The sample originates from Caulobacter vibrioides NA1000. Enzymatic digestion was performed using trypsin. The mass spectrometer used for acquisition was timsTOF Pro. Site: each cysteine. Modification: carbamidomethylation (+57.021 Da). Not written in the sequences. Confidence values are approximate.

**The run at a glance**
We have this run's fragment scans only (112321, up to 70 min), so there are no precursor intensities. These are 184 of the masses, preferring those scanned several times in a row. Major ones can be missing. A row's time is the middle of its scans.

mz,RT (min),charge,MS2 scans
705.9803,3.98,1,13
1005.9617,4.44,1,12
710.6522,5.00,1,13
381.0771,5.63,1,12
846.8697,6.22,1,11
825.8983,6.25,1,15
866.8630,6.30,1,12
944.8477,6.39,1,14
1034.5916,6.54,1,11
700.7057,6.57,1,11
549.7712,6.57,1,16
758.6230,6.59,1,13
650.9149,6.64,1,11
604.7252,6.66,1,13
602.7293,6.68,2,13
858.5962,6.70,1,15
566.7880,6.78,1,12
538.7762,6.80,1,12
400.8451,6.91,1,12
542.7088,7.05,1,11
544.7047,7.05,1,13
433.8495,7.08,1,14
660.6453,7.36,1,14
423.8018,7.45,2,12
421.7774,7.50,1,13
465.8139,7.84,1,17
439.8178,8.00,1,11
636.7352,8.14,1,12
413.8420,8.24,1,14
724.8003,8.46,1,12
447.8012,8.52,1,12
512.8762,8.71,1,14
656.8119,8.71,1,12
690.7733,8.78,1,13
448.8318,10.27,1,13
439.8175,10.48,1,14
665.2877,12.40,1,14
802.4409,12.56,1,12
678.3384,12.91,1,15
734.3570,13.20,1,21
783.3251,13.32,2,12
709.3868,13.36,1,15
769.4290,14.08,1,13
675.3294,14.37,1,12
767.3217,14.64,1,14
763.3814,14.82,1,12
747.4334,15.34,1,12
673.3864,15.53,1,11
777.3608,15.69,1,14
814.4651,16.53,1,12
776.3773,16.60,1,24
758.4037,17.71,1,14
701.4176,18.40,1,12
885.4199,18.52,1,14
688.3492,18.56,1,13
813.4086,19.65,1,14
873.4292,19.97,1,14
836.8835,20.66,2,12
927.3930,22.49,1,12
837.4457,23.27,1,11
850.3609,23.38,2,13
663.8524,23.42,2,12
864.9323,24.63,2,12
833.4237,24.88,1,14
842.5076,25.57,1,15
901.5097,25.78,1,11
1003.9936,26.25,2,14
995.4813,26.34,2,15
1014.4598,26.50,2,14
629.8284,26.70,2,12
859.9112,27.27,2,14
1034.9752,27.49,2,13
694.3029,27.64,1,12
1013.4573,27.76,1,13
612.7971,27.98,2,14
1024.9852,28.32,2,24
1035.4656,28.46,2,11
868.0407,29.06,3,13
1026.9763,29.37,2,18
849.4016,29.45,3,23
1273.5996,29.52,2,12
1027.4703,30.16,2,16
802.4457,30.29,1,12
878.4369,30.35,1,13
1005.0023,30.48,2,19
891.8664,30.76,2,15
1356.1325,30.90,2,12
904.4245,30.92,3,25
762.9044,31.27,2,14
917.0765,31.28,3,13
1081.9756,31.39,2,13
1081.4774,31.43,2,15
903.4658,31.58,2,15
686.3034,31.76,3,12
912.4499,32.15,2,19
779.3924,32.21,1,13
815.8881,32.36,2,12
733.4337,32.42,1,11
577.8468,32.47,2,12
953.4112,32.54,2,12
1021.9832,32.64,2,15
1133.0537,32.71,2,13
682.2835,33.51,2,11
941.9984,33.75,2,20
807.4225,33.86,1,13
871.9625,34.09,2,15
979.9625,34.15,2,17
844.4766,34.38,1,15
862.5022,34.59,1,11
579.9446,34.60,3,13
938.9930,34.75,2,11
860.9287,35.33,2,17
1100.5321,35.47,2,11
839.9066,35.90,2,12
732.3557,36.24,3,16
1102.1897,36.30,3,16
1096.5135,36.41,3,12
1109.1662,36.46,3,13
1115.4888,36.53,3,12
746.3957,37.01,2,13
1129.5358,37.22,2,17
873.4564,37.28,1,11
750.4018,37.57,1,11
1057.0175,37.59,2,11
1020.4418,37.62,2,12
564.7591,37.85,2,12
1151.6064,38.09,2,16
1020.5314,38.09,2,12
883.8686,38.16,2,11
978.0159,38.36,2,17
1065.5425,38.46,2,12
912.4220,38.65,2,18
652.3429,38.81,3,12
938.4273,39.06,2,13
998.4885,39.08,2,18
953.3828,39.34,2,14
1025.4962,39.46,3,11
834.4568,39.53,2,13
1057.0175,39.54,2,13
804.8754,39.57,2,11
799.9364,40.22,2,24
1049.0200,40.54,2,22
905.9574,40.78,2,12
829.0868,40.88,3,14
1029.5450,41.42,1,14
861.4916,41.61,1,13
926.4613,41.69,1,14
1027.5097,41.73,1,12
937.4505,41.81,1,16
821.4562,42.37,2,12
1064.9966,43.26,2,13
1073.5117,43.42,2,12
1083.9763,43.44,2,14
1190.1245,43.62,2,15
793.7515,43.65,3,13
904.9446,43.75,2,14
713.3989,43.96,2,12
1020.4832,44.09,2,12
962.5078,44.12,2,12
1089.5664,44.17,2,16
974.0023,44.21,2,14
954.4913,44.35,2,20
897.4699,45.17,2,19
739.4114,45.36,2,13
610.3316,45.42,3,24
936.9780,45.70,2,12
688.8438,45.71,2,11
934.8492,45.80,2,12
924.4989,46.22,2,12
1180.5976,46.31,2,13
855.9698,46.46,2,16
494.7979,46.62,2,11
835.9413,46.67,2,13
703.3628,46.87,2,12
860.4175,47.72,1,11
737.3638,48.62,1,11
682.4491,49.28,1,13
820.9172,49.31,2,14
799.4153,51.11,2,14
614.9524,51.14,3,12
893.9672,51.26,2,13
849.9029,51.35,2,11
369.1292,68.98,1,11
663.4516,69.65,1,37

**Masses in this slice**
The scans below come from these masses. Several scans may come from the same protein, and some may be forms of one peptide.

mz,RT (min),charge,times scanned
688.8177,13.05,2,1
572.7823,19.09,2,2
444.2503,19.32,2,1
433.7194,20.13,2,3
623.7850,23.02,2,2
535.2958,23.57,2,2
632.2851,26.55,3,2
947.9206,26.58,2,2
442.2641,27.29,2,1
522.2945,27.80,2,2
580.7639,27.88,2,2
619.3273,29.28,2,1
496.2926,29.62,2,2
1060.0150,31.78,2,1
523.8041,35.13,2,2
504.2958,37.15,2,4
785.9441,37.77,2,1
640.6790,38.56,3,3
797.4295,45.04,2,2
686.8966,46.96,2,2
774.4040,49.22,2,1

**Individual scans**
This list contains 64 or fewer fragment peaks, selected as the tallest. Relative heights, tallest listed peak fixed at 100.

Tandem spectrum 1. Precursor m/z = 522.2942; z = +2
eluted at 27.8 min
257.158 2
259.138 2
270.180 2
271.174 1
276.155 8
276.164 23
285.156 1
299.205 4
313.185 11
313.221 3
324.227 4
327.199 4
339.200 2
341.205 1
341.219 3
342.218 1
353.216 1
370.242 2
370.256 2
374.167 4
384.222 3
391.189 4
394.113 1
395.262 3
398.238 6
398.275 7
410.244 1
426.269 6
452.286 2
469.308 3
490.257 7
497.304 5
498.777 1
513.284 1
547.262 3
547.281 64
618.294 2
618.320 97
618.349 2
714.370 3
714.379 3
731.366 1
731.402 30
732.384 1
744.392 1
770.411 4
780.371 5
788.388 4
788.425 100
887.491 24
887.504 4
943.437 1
Ion assignments: 259.138 [y_2-NH3] | 270.180 [int VGL] | 276.164 [y_2] | 313.185 [b_4] | 341.219 [int VGLA] | 374.167 [y_3-NH3] | 391.189 [y_3] | 398.275 [a_5] | 426.269 [b_5] | 469.308 [a_6] | 490.257 [y_4] | 497.304 [b_6] | 513.284 [prec-H2O(2+)] | 547.281 [y_5] | 618.320 [y_6] | 714.379 [y_7-NH3] | 731.402 [y_7] | 770.411 [y_8-H2O] | 788.425 [y_8] | 887.491 [y_9]
Possible peptides:
#1 GVVGLAGVDTR, probability 0.99
Protein: Carbamoyl phosphate synthase small chain (carA, Q9A4J7)

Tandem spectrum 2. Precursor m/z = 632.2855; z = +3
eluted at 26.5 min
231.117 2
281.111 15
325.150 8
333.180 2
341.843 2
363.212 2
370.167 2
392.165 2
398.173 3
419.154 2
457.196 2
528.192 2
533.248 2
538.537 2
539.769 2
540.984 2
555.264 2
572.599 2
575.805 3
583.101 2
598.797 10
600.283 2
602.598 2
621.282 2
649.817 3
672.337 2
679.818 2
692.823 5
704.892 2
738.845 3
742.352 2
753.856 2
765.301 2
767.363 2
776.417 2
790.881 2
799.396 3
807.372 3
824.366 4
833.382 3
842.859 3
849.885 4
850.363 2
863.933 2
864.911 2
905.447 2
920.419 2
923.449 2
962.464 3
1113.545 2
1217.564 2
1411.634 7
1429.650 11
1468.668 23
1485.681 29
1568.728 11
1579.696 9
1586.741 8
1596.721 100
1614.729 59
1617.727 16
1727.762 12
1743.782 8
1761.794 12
Ion assignments: no ion series assigned
Possible peptides: no peptide assigned

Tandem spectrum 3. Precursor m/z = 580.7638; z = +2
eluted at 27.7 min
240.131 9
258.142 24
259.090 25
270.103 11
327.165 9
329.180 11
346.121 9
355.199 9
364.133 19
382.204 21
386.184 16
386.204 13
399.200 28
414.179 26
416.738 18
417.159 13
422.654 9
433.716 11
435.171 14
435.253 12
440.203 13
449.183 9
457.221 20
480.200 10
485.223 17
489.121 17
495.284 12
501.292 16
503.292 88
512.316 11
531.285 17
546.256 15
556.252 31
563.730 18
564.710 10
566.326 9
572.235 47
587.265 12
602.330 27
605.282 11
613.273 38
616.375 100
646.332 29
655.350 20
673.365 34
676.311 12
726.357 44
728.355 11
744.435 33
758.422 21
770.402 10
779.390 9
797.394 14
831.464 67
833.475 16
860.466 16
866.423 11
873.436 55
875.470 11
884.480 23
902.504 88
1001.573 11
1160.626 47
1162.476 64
Ion assignments: 259.090 [y_2-H2O] | 346.121 [y_3-H2O] | 364.133 [y_3] | 417.159 [y_4-H2O] | 435.171 [y_4] | 556.252 [b_6] | 587.265 [y_6-H2O] | 613.273 [b_7] | 676.311 [y_7] | 726.357 [b_8] | 779.390 [b_9-H2O] | 797.394 [b_9]
Possible peptides:
#1 ACGPVAGLASEE, probability 0.90
Protein: Fructose-1,6-bisphosphatase class 1 (fbp, Q9A8G9)

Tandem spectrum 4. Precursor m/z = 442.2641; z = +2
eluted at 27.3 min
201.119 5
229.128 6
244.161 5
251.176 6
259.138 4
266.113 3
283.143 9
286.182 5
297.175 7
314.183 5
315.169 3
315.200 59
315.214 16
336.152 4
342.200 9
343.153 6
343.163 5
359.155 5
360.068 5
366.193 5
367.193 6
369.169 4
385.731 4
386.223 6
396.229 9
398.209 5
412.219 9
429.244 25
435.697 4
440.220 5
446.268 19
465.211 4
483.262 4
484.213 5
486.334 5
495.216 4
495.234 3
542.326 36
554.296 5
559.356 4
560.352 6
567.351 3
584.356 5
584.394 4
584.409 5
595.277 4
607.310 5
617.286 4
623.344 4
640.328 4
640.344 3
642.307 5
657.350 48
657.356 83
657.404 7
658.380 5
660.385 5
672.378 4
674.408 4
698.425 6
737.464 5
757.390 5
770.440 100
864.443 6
Ion assignments: 315.200 [y_3] | 342.200 [b_3] | 343.163 [int DIN] | 385.731 [y_7(2+)] | 412.219 [y_4-NH3] | 429.244 [y_4] | 542.326 [y_5] | 640.328 [y_6-NH3] | 657.356 [y_6] | 770.440 [y_7]
Possible peptides:
#1 ILDINPAK, probability 0.99
Protein: Fructose-1,6-bisphosphatase class 1 (fbp, Q9A8G9)

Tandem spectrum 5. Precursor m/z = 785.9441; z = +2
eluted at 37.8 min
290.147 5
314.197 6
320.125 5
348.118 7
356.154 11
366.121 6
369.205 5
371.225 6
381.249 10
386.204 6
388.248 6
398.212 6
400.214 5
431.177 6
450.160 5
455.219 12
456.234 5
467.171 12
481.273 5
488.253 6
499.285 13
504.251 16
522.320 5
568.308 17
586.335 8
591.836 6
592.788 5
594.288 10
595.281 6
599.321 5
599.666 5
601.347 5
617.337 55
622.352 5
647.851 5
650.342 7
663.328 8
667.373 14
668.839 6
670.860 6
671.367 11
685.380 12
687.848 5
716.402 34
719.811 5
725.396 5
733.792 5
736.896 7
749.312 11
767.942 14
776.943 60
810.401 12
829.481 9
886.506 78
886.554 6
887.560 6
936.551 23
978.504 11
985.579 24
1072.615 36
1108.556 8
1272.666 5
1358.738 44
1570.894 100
Ion assignments: 371.225 [b_4] | 400.214 [int LTGQ] | 481.273 [b_5-H2O] | 499.285 [b_5] | 504.251 [y_6] | 568.308 [b_6-H2O] | 591.836 [y_13-H2O(2+)] | 599.321 [y_7-H2O] | 617.337 [y_7] | 667.373 [b_7-H2O] | 670.860 [y_15-H2O(2+)] | 671.367 [y_15-NH3(2+)] | 685.380 [b_7] | 716.402 [y_8] | 725.396 [b_8-NH3] | 776.943 [prec-H2O(2+)] | 829.481 [y_9] | 886.506 [y_10] | 936.551 [b_10-H2O] | 985.579 [y_11] | 1072.615 [y_12] | 1358.738 [y_15] | 1570.894 [prec]
Possible peptides:
#1 VLTGQSVGLVLSGGGAR, probability 0.99
Protein: Hybrid CAP effector domain/patatin phospholipase protein (CCNA_02253, A0A0H3C8L6)

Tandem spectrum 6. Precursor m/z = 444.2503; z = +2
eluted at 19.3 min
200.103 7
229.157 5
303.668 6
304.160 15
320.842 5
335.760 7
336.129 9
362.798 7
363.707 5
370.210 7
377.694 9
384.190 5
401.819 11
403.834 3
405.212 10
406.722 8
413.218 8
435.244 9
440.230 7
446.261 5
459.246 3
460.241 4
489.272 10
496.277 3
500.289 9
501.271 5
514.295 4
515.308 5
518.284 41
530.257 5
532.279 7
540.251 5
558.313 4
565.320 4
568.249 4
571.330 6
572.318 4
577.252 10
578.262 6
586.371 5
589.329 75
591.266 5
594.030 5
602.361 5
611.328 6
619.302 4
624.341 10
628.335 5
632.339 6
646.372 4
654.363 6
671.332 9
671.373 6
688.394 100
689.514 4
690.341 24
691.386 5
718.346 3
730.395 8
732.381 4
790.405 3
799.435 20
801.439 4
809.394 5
Ion assignments: 200.103 [b_2] | 304.160 [y_2] | 370.210 [b_4] | 405.212 [y_3] | 435.244 [prec-H2O(2+)] | 500.289 [y_4-H2O] | 501.271 [y_4-NH3] | 518.284 [y_4] | 571.330 [y_5-H2O] | 589.329 [y_5] | 671.373 [y_6-NH3] | 688.394 [y_6] | 799.435 [y_7-NH3]
Possible peptides:
#1 AQVALTER, probability 0.99
Protein: Methyltransferase (CCNA_01748, A0A0H3C8W5)

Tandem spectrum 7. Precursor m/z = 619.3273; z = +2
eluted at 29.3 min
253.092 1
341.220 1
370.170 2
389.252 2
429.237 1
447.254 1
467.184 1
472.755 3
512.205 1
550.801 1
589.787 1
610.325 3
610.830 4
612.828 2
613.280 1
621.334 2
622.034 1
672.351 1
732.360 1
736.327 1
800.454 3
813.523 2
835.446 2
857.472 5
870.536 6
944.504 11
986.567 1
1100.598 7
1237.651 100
Ion assignments: 253.092 [b_2] | 389.252 [y_3] | 550.801 [y_10(2+)] | 610.325 [prec-H2O(2+)] | 610.830 [prec-H2O(2+) isotope] | 736.327 [b_7] | 813.523 [y_7] | 870.536 [y_8] | 1100.598 [y_10] | 1237.651 [prec]
Possible peptides:
#1 HDDGPTILLTR, probability 0.90
Protein: CoA pyrophosphatase (CCNA_00412, A0A0H3C5T9)

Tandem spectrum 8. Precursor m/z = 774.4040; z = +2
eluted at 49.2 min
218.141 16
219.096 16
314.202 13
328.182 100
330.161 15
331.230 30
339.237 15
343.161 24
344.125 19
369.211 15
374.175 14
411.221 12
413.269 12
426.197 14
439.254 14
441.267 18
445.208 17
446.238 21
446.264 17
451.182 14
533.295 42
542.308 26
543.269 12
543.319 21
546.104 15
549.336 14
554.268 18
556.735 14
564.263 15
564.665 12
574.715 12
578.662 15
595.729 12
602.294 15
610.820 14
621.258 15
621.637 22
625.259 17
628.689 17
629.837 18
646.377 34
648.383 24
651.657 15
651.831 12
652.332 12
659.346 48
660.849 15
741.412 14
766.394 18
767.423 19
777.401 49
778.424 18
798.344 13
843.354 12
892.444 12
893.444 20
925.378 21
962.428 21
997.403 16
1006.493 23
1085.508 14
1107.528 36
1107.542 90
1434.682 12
Ion assignments: 314.202 [y_3-NH3] | 328.182 [b_3] | 331.230 [y_3] | 441.267 [b_4] | 446.264 [y_4] | 533.295 [y_5] | 542.308 [b_5] | 554.268 [y_10(2+)] | 602.294 [y_11-NH3(2+)] | 610.820 [y_11(2+)] | 646.377 [y_6] | 651.831 [y_12-NH3(2+)] | 652.332 [y_12-NH3(2+) isotope] | 892.444 [y_8] | 1006.493 [y_9] | 1085.508 [b_10-NH3] | 1107.528 [y_10]
Possible peptides:
#1 LDVITNDMLSDALK, probability 0.99
Protein: Fructose-1,6-bisphosphatase class 1 (fbp, Q9A8G9)

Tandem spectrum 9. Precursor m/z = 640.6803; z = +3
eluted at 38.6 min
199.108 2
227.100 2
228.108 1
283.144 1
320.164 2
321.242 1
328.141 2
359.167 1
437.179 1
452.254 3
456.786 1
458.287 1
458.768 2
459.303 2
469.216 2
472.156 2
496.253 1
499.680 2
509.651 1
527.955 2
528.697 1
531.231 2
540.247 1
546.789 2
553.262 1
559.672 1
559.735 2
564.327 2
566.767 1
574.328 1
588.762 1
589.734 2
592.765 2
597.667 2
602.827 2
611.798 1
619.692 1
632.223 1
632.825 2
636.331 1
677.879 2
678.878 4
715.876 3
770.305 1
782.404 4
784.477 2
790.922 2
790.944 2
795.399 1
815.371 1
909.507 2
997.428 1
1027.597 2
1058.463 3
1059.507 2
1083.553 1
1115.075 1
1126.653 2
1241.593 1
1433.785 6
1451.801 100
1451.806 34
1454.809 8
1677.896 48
Ion assignments: 456.786 [y_8(2+)] | 540.247 [int PPMVD] | 597.667 [y_16(3+)] | 677.879 [y_12(2+)] | 782.404 [y_14-NH3(2+)] | 790.922 [y_14(2+)] | 1027.597 [y_9] | 1126.653 [y_10] | 1433.785 [y_13-H2O] | 1451.806 [y_13] | 1677.896 [y_15]
Possible peptides:
#1 EIPEPPMVDQAVRPLTK, probability 0.90
Protein: DNA recombination protein RmuC homolog (CCNA_00272, A0A0H3C465)

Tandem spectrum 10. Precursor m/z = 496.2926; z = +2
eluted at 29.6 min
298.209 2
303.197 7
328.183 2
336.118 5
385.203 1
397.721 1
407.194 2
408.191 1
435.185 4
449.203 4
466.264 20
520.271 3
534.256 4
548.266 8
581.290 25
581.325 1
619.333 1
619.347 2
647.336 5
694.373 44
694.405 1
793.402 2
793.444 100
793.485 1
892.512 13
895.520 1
Ion assignments: 298.209 [b_3] | 303.197 [y_3] | 328.183 [int VID] | 336.118 [int DYG] | 435.185 [int DYGV] | 449.203 [int IDYG] | 466.264 [y_4] | 581.290 [y_5] | 694.373 [y_6] | 793.444 [y_7] | 892.512 [y_8]
Possible peptides:
#1 VVVIDYGVK, probability 0.99
Protein: Carbamoyl phosphate synthase small chain (carA, Q9A4J7)

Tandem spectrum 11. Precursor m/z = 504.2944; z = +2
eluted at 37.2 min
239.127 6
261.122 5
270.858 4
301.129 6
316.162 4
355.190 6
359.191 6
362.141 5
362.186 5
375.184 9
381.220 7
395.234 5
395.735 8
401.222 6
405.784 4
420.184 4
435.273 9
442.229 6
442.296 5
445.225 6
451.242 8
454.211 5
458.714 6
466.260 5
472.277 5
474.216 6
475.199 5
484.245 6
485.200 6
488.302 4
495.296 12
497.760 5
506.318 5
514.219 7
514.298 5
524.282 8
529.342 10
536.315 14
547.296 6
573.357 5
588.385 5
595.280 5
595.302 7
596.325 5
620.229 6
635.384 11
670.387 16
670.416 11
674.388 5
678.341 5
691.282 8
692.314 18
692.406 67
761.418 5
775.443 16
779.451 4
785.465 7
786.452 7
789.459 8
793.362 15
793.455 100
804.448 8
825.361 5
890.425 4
Ion assignments: 359.191 [int TGVT] | 435.273 [y_3] | 472.277 [b_5] | 495.296 [prec-H2O(2+)] | 536.315 [y_4] | 635.384 [y_5] | 674.388 [y_6-H2O] | 692.406 [y_6] | 775.443 [y_7-H2O] | 793.455 [y_7]
Possible peptides:
#1 TITGVTIFR, probability 0.99
Protein: YjgP/YjgQ family membrane permease (CCNA_01213, A0A0H3C5Z4)

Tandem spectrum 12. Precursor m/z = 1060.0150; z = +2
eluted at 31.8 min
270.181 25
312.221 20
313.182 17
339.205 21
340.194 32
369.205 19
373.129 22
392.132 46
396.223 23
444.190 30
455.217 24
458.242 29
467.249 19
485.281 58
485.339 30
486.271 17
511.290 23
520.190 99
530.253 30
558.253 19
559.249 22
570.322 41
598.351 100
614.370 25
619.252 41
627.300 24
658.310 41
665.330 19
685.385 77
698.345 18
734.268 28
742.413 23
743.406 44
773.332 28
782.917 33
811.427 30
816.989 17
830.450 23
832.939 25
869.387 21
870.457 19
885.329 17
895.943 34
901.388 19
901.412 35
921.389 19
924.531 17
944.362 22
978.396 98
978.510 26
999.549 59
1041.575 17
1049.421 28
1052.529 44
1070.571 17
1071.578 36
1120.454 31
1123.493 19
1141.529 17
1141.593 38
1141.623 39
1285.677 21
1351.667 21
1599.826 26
Ion assignments: 270.181 [b_3] | 339.205 [b_4-H2O] | 392.132 [y_3] | 396.223 [b_5-H2O] | 485.281 [b_6] | 520.190 [y_4] | 598.351 [b_7] | 619.252 [y_5] | 685.385 [b_8] | 742.413 [b_9] | 811.427 [b_10-H2O] | 921.389 [y_8] | 924.531 [b_11-H2O] | 978.396 [y_9] | 999.549 [b_12] | 1049.421 [y_10] | 1070.571 [b_13] | 1120.454 [y_11] | 1141.623 [b_14] | 1285.677 [b_16] | 1599.826 [b_19]
Possible peptides:
#1 VVASGALSGSLGAAGSTNVQDEE, probability 0.99
Protein: Fructose-1,6-bisphosphatase class 1 (fbp, Q9A8G9)

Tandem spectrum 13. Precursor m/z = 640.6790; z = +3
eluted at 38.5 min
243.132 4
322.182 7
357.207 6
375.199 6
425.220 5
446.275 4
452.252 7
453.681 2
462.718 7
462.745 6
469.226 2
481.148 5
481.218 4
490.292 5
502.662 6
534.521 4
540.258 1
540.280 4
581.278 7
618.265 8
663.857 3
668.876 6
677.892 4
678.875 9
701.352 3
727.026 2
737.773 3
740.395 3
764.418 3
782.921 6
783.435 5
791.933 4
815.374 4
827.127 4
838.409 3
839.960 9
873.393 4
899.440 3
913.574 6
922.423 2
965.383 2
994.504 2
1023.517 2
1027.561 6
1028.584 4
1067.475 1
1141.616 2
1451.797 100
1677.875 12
Ion assignments: 243.132 [b_2] | 425.220 [int PPMV] | 469.226 [b_4] | 668.876 [y_12-H2O(2+)] | 1451.797 [y_13] | 1677.875 [y_15]
Possible peptides:
#1 EIPEPPMVDQAVRPLTK, probability 0.55
#2 none of these, probability 0.45
Protein: DNA recombination protein RmuC homolog (CCNA_00272, A0A0H3C465), if the peptide is right

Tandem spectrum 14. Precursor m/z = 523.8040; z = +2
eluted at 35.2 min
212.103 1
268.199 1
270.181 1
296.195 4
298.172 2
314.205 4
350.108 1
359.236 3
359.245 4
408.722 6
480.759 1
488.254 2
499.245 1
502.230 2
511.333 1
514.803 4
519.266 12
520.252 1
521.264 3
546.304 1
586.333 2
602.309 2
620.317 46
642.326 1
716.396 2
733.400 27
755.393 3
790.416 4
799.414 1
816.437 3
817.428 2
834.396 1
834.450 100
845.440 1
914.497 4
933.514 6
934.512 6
Ion assignments: 296.195 [b_3-H2O] | 314.205 [b_3] | 514.803 [prec-H2O(2+)] | 519.266 [y_4] | 602.309 [y_5-H2O] | 620.317 [y_5] | 733.400 [y_6] | 933.514 [y_8] | 934.512 [y_8 isotope]
Possible peptides:
#1 LLSLTALCR, probability 0.85
#2 none of these, probability 0.15
Protein: POTRA domain-containing protein (B7Z12_10655, A0A258D737)

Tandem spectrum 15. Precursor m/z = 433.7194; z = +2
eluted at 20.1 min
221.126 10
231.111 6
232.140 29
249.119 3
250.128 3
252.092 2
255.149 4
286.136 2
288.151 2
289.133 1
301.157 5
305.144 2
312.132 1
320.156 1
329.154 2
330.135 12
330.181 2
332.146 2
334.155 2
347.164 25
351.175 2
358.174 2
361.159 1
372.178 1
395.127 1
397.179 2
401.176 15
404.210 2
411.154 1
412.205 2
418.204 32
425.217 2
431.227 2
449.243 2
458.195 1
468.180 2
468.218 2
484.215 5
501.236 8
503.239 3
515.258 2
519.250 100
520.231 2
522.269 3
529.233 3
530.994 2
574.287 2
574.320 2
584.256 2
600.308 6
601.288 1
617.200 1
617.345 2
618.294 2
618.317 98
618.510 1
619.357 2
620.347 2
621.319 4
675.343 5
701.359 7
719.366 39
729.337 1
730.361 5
Ion assignments: 221.126 [a_2] | 231.111 [b_2-H2O] | 232.140 [y_2] | 249.119 [b_2] | 329.154 [y_3-H2O] | 330.135 [y_3-NH3] | 347.164 [y_3] | 401.176 [y_4-NH3] | 418.204 [y_4] | 431.227 [b_4-H2O] | 449.243 [b_4] | 600.308 [y_6-H2O] | 601.288 [y_6-NH3] | 618.317 [y_6] | 701.359 [y_7-H2O] | 719.366 [y_7]
Possible peptides:
#1 FTLSADGR, probability 0.98
Protein: Fructose-1,6-bisphosphatase class 1 (fbp, Q9A8G9)

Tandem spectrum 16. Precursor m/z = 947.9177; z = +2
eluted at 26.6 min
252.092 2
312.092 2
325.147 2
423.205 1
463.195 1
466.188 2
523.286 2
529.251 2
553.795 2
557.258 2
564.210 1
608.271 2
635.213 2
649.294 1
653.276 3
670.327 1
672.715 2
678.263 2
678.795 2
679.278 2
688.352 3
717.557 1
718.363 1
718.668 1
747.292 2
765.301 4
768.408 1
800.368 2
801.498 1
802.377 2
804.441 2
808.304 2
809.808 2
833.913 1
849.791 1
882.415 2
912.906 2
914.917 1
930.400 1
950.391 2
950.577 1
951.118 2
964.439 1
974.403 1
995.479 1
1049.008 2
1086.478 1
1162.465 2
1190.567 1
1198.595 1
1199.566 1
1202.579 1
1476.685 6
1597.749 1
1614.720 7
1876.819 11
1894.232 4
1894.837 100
Ion assignments: 466.188 [y_4] | 653.276 [b_6] | 678.263 [y_6] | 747.292 [y_7-H2O] | 765.301 [y_7] | 1086.478 [y_10] | 1199.566 [b_12-H2O] | 1476.685 [y_14] | 1614.720 [b_16] | 1894.837 [prec]
Possible peptides:
#1 ETGMPHGVIAHSPDGQFD, probability 0.85
#2 none of these, probability 0.15
Protein: Carbamoyl phosphate synthase small chain (carA, Q9A4J7)

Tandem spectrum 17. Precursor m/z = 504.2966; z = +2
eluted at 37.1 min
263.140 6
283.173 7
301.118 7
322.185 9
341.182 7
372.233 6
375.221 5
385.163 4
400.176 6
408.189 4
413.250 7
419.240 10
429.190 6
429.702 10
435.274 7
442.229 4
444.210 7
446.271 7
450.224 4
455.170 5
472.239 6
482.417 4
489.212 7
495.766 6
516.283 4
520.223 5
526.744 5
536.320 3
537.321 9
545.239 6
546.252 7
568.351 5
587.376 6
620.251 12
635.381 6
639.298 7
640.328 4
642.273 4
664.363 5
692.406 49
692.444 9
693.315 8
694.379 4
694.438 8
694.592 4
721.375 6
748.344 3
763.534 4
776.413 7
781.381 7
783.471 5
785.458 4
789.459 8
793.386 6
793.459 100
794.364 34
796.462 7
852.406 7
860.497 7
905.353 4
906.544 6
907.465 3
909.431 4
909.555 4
The same precursor as scan 11 and at about the same time. The peaks in common include that scan's y_3, y_4, y_5, y_6 and y_7.
Ion assignments: 322.185 [y_2] | 435.274 [y_3] | 536.320 [y_4] | 635.381 [y_5] | 692.406 [y_6] | 793.459 [y_7] | 906.544 [y_8]
Possible peptides:
#1 TITGVTIFR, probability 0.99
Protein: YjgP/YjgQ family membrane permease (CCNA_01213, A0A0H3C5Z4)

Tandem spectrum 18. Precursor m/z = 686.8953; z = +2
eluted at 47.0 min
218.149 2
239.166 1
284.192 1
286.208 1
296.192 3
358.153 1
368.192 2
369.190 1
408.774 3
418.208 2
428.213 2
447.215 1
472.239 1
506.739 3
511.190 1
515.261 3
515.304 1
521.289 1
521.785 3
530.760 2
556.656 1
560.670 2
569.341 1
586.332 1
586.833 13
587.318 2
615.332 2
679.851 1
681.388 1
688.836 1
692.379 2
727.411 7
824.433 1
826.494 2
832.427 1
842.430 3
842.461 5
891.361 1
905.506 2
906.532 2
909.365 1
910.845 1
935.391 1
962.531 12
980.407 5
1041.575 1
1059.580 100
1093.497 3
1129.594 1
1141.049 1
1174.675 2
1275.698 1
Ion assignments: 218.149 [y_2] | 286.208 [a_3] | 296.192 [b_3-H2O] | 368.192 [int PGGGV] | 515.261 [int PGGGVF] | 521.289 [y_11-H2O(2+)] | 521.785 [y_11-NH3(2+)] | 586.833 [y_12(2+)] | 681.388 [b_8] | 905.506 [y_9] | 962.531 [y_10] | 1041.575 [y_11-H2O] | 1059.580 [y_11]
Possible peptides:
#1 VTLPGGGVFVIDAK, probability 0.90
Protein: DNA recombination protein RmuC homolog (CCNA_00272, A0A0H3C465)

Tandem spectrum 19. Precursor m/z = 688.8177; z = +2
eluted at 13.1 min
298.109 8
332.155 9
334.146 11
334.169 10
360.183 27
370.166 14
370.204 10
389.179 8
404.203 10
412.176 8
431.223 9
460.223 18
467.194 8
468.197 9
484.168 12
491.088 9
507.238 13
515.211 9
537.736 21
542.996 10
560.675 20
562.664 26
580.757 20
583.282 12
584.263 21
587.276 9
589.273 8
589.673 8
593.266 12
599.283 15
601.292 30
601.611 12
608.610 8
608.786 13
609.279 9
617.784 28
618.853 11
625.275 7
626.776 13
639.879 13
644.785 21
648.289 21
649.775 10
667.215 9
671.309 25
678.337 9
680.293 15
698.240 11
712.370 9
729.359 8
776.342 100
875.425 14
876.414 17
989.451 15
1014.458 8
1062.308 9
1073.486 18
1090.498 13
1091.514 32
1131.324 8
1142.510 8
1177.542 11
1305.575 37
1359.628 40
Ion assignments: 370.166 [b_5-H2O] | 580.757 [y_10-NH3(2+)] | 583.282 [b_7-H2O] | 584.263 [b_7-NH3] | 589.273 [y_10(2+)] | 601.292 [b_7] | 608.786 [y_11-H2O(2+)] | 609.279 [y_11-NH3(2+)] | 617.784 [y_11(2+)] | 644.785 [y_12-NH3(2+)] | 648.289 [y_5] | 680.293 [prec-NH3(2+)] | 729.359 [b_8] | 776.342 [y_6] | 875.425 [y_7] | 989.451 [y_8] | 1073.486 [y_9-NH3] | 1090.498 [y_9] | 1177.542 [y_10] | 1305.575 [y_12]
Possible peptides:
#1 AAGSTNVQDEEQK, probability 0.99
Protein: Fructose-1,6-bisphosphatase class 1 (fbp, Q9A8G9)

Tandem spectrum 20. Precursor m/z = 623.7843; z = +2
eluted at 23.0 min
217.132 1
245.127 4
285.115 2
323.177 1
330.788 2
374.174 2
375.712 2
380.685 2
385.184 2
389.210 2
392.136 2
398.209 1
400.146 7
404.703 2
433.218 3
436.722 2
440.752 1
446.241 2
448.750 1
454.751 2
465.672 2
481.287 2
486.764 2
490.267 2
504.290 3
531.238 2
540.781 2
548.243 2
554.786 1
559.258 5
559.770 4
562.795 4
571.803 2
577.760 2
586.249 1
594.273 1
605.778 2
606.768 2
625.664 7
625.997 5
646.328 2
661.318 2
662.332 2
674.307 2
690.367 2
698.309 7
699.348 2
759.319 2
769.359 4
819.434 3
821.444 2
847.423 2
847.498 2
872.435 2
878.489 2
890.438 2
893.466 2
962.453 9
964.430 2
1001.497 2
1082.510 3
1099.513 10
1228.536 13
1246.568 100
Ion assignments: 285.115 [y_2] | 400.146 [y_3] | 433.218 [b_3] | 548.243 [b_4] | 586.249 [y_5] | 661.318 [b_5] | 819.434 [a_7] | 847.423 [b_7] | 962.453 [b_8] | 1082.510 [b_9-NH3] | 1099.513 [b_9] | 1246.568 [prec]
Possible peptides:
#1 RFEDLSVDHE, probability 0.70
#2 none of these, probability 0.30
Protein: DNA recombination protein RmuC homolog (CCNA_00272, A0A0H3C465), if the peptide is right

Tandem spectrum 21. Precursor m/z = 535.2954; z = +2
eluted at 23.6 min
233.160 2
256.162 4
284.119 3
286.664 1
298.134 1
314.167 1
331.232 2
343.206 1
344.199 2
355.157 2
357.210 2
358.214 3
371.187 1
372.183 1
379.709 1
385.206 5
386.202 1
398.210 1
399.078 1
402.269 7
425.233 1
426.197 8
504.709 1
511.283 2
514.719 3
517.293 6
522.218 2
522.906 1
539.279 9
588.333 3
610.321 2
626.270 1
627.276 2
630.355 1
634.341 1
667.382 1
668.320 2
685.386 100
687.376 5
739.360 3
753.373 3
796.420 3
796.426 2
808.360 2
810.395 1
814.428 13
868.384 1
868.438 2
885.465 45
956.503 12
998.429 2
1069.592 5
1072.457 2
Ion assignments: 256.162 [b_3] | 331.232 [y_3] | 355.157 [int PADA] | 357.210 [a_4] | 385.206 [b_4] | 402.269 [y_4] | 426.197 [int PADAA] | 517.293 [y_5] | 539.279 [int PADAAL] | 588.333 [y_6] | 667.382 [y_7-H2O] | 668.320 [b_7] | 685.386 [y_7] | 739.360 [b_8] | 796.420 [y_8-H2O] | 810.395 [b_9] | 814.428 [y_8] | 868.438 [y_9-NH3] | 885.465 [y_9] | 956.503 [y_10]
Possible peptides:
#1 LAAEPADAALK, probability 0.99
Protein: Fructose-1,6-bisphosphatase class 1 (fbp, Q9A8G9)

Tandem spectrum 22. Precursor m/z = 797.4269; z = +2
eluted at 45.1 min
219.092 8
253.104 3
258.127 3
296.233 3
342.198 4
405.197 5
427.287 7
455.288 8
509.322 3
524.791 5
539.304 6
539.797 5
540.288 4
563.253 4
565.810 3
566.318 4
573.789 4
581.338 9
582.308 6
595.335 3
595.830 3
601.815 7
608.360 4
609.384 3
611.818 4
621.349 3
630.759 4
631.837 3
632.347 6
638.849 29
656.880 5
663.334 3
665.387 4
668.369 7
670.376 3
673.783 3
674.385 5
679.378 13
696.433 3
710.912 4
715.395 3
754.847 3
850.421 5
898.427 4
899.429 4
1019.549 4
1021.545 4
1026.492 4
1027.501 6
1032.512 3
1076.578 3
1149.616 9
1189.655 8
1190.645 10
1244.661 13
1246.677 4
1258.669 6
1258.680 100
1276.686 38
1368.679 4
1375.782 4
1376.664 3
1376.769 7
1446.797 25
Ion assignments: 342.198 [b_3] | 405.197 [y_4] | 455.288 [b_4] | 595.335 [b_11(2+)] | 638.849 [b_12(2+)] | 679.378 [b_13-H2O(2+)] | 696.433 [b_6] | 715.395 [b_14-NH3(2+)] | 898.427 [y_9] | 899.429 [y_9 isotope] | 1019.549 [b_9] | 1026.492 [y_10] | 1076.578 [b_10] | 1189.655 [b_11] | 1258.680 [b_12-H2O] | 1276.686 [b_12] | 1375.782 [b_13] | 1446.797 [b_14]
Possible peptides:
#1 ILDLIQHDAGLSVAE, probability 0.99
Protein: Lrp-family transcriptional regulator (CCNA_03281, A0A0H3CCW8)

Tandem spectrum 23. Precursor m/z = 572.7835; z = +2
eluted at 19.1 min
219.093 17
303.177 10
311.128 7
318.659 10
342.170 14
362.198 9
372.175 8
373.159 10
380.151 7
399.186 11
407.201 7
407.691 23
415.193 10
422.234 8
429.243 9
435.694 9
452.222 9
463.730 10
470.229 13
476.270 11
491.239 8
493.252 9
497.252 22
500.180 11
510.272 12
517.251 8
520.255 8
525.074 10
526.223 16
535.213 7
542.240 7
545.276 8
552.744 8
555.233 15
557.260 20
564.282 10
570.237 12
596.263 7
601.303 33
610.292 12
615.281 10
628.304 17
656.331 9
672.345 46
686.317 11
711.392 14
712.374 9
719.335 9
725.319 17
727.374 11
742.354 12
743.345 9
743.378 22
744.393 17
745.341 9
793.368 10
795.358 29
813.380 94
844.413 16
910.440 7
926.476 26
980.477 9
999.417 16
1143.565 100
Ion assignments: 452.222 [b_5-H2O] | 470.229 [b_5] | 557.260 [b_6] | 610.292 [b_7-H2O] | 628.304 [b_7] | 725.319 [b_8-NH3] | 742.354 [b_8] | 813.380 [b_9] | 926.476 [b_10] | 980.477 [b_11-NH3]
Possible peptides:
#1 AQAAQSANAIAE, probability 0.99
Protein: DNA recombination protein RmuC homolog (CCNA_00272, A0A0H3C465)

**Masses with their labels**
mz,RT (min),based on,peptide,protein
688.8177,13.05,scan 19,AAGSTNVQDEEQK,fbp
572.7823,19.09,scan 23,AQAAQSANAIAE,DNA recombination protein RmuC homolog (A0A0H3C465)
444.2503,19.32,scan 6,AQVALTER,Methyltransferase (A0A0H3C8W5)
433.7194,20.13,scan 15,FTLSADGR,fbp
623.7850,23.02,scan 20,RFEDLSVDHE (uncertain),"DNA recombination protein RmuC homolog (A0A0H3C465), if the peptide is right"
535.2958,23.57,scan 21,LAAEPADAALK,fbp
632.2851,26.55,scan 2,unassigned,-
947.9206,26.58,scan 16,ETGMPHGVIAHSPDGQFD,carA
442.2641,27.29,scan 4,ILDINPAK,fbp
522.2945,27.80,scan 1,GVVGLAGVDTR,carA
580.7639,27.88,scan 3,ACGPVAGLASEE,fbp
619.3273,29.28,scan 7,HDDGPTILLTR,CoA pyrophosphatase (A0A0H3C5T9)
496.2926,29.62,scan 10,VVVIDYGVK,carA
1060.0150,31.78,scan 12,VVASGALSGSLGAAGSTNVQDEE,fbp
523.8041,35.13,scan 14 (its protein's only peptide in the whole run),LLSLTALCR,POTRA domain-containing protein (A0A258D737) (rests on one peptide)
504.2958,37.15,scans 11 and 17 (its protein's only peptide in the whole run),TITGVTIFR,YjgP/YjgQ family membrane permease (A0A0H3C5Z4) (rests on one peptide)
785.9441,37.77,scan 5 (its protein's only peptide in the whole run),VLTGQSVGLVLSGGGAR,Hybrid CAP effector domain/patatin phospholipase protein (A0A0H3C8L6) (rests on one peptide)
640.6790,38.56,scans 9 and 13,EIPEPPMVDQAVRPLTK,DNA recombination protein RmuC homolog (A0A0H3C465)
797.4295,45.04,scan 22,ILDLIQHDAGLSVAE,Lrp-family transcriptional regulator (A0A0H3CCW8)
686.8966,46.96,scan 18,VTLPGGGVFVIDAK,DNA recombination protein RmuC homolog (A0A0H3C465)
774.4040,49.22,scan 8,LDVITNDMLSDALK,fbp

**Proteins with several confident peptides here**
- Scans 1, 10 and 16: 3 peptides of Carbamoyl phosphate synthase small chain (carA, Q9A4J7). These scans cover residues 116-126, 134-151 and 203-211 of its 388 residues.
- Scans 3, 4, 8, 12, 15, 19 and 21: 7 peptides of Fructose-1,6-bisphosphatase class 1 (fbp, Q9A8G9). These scans cover residues 22-32, 48-72, 74-99, 183-190 and 304-311 of its 336 residues.
- Scans 9, 18 and 23: 3 peptides of DNA recombination protein RmuC homolog (CCNA_00272, A0A0H3C465). These scans cover residues 69-80, 207-220 and 395-411 of its 429 residues. Scans 13 and 20 may belong here too.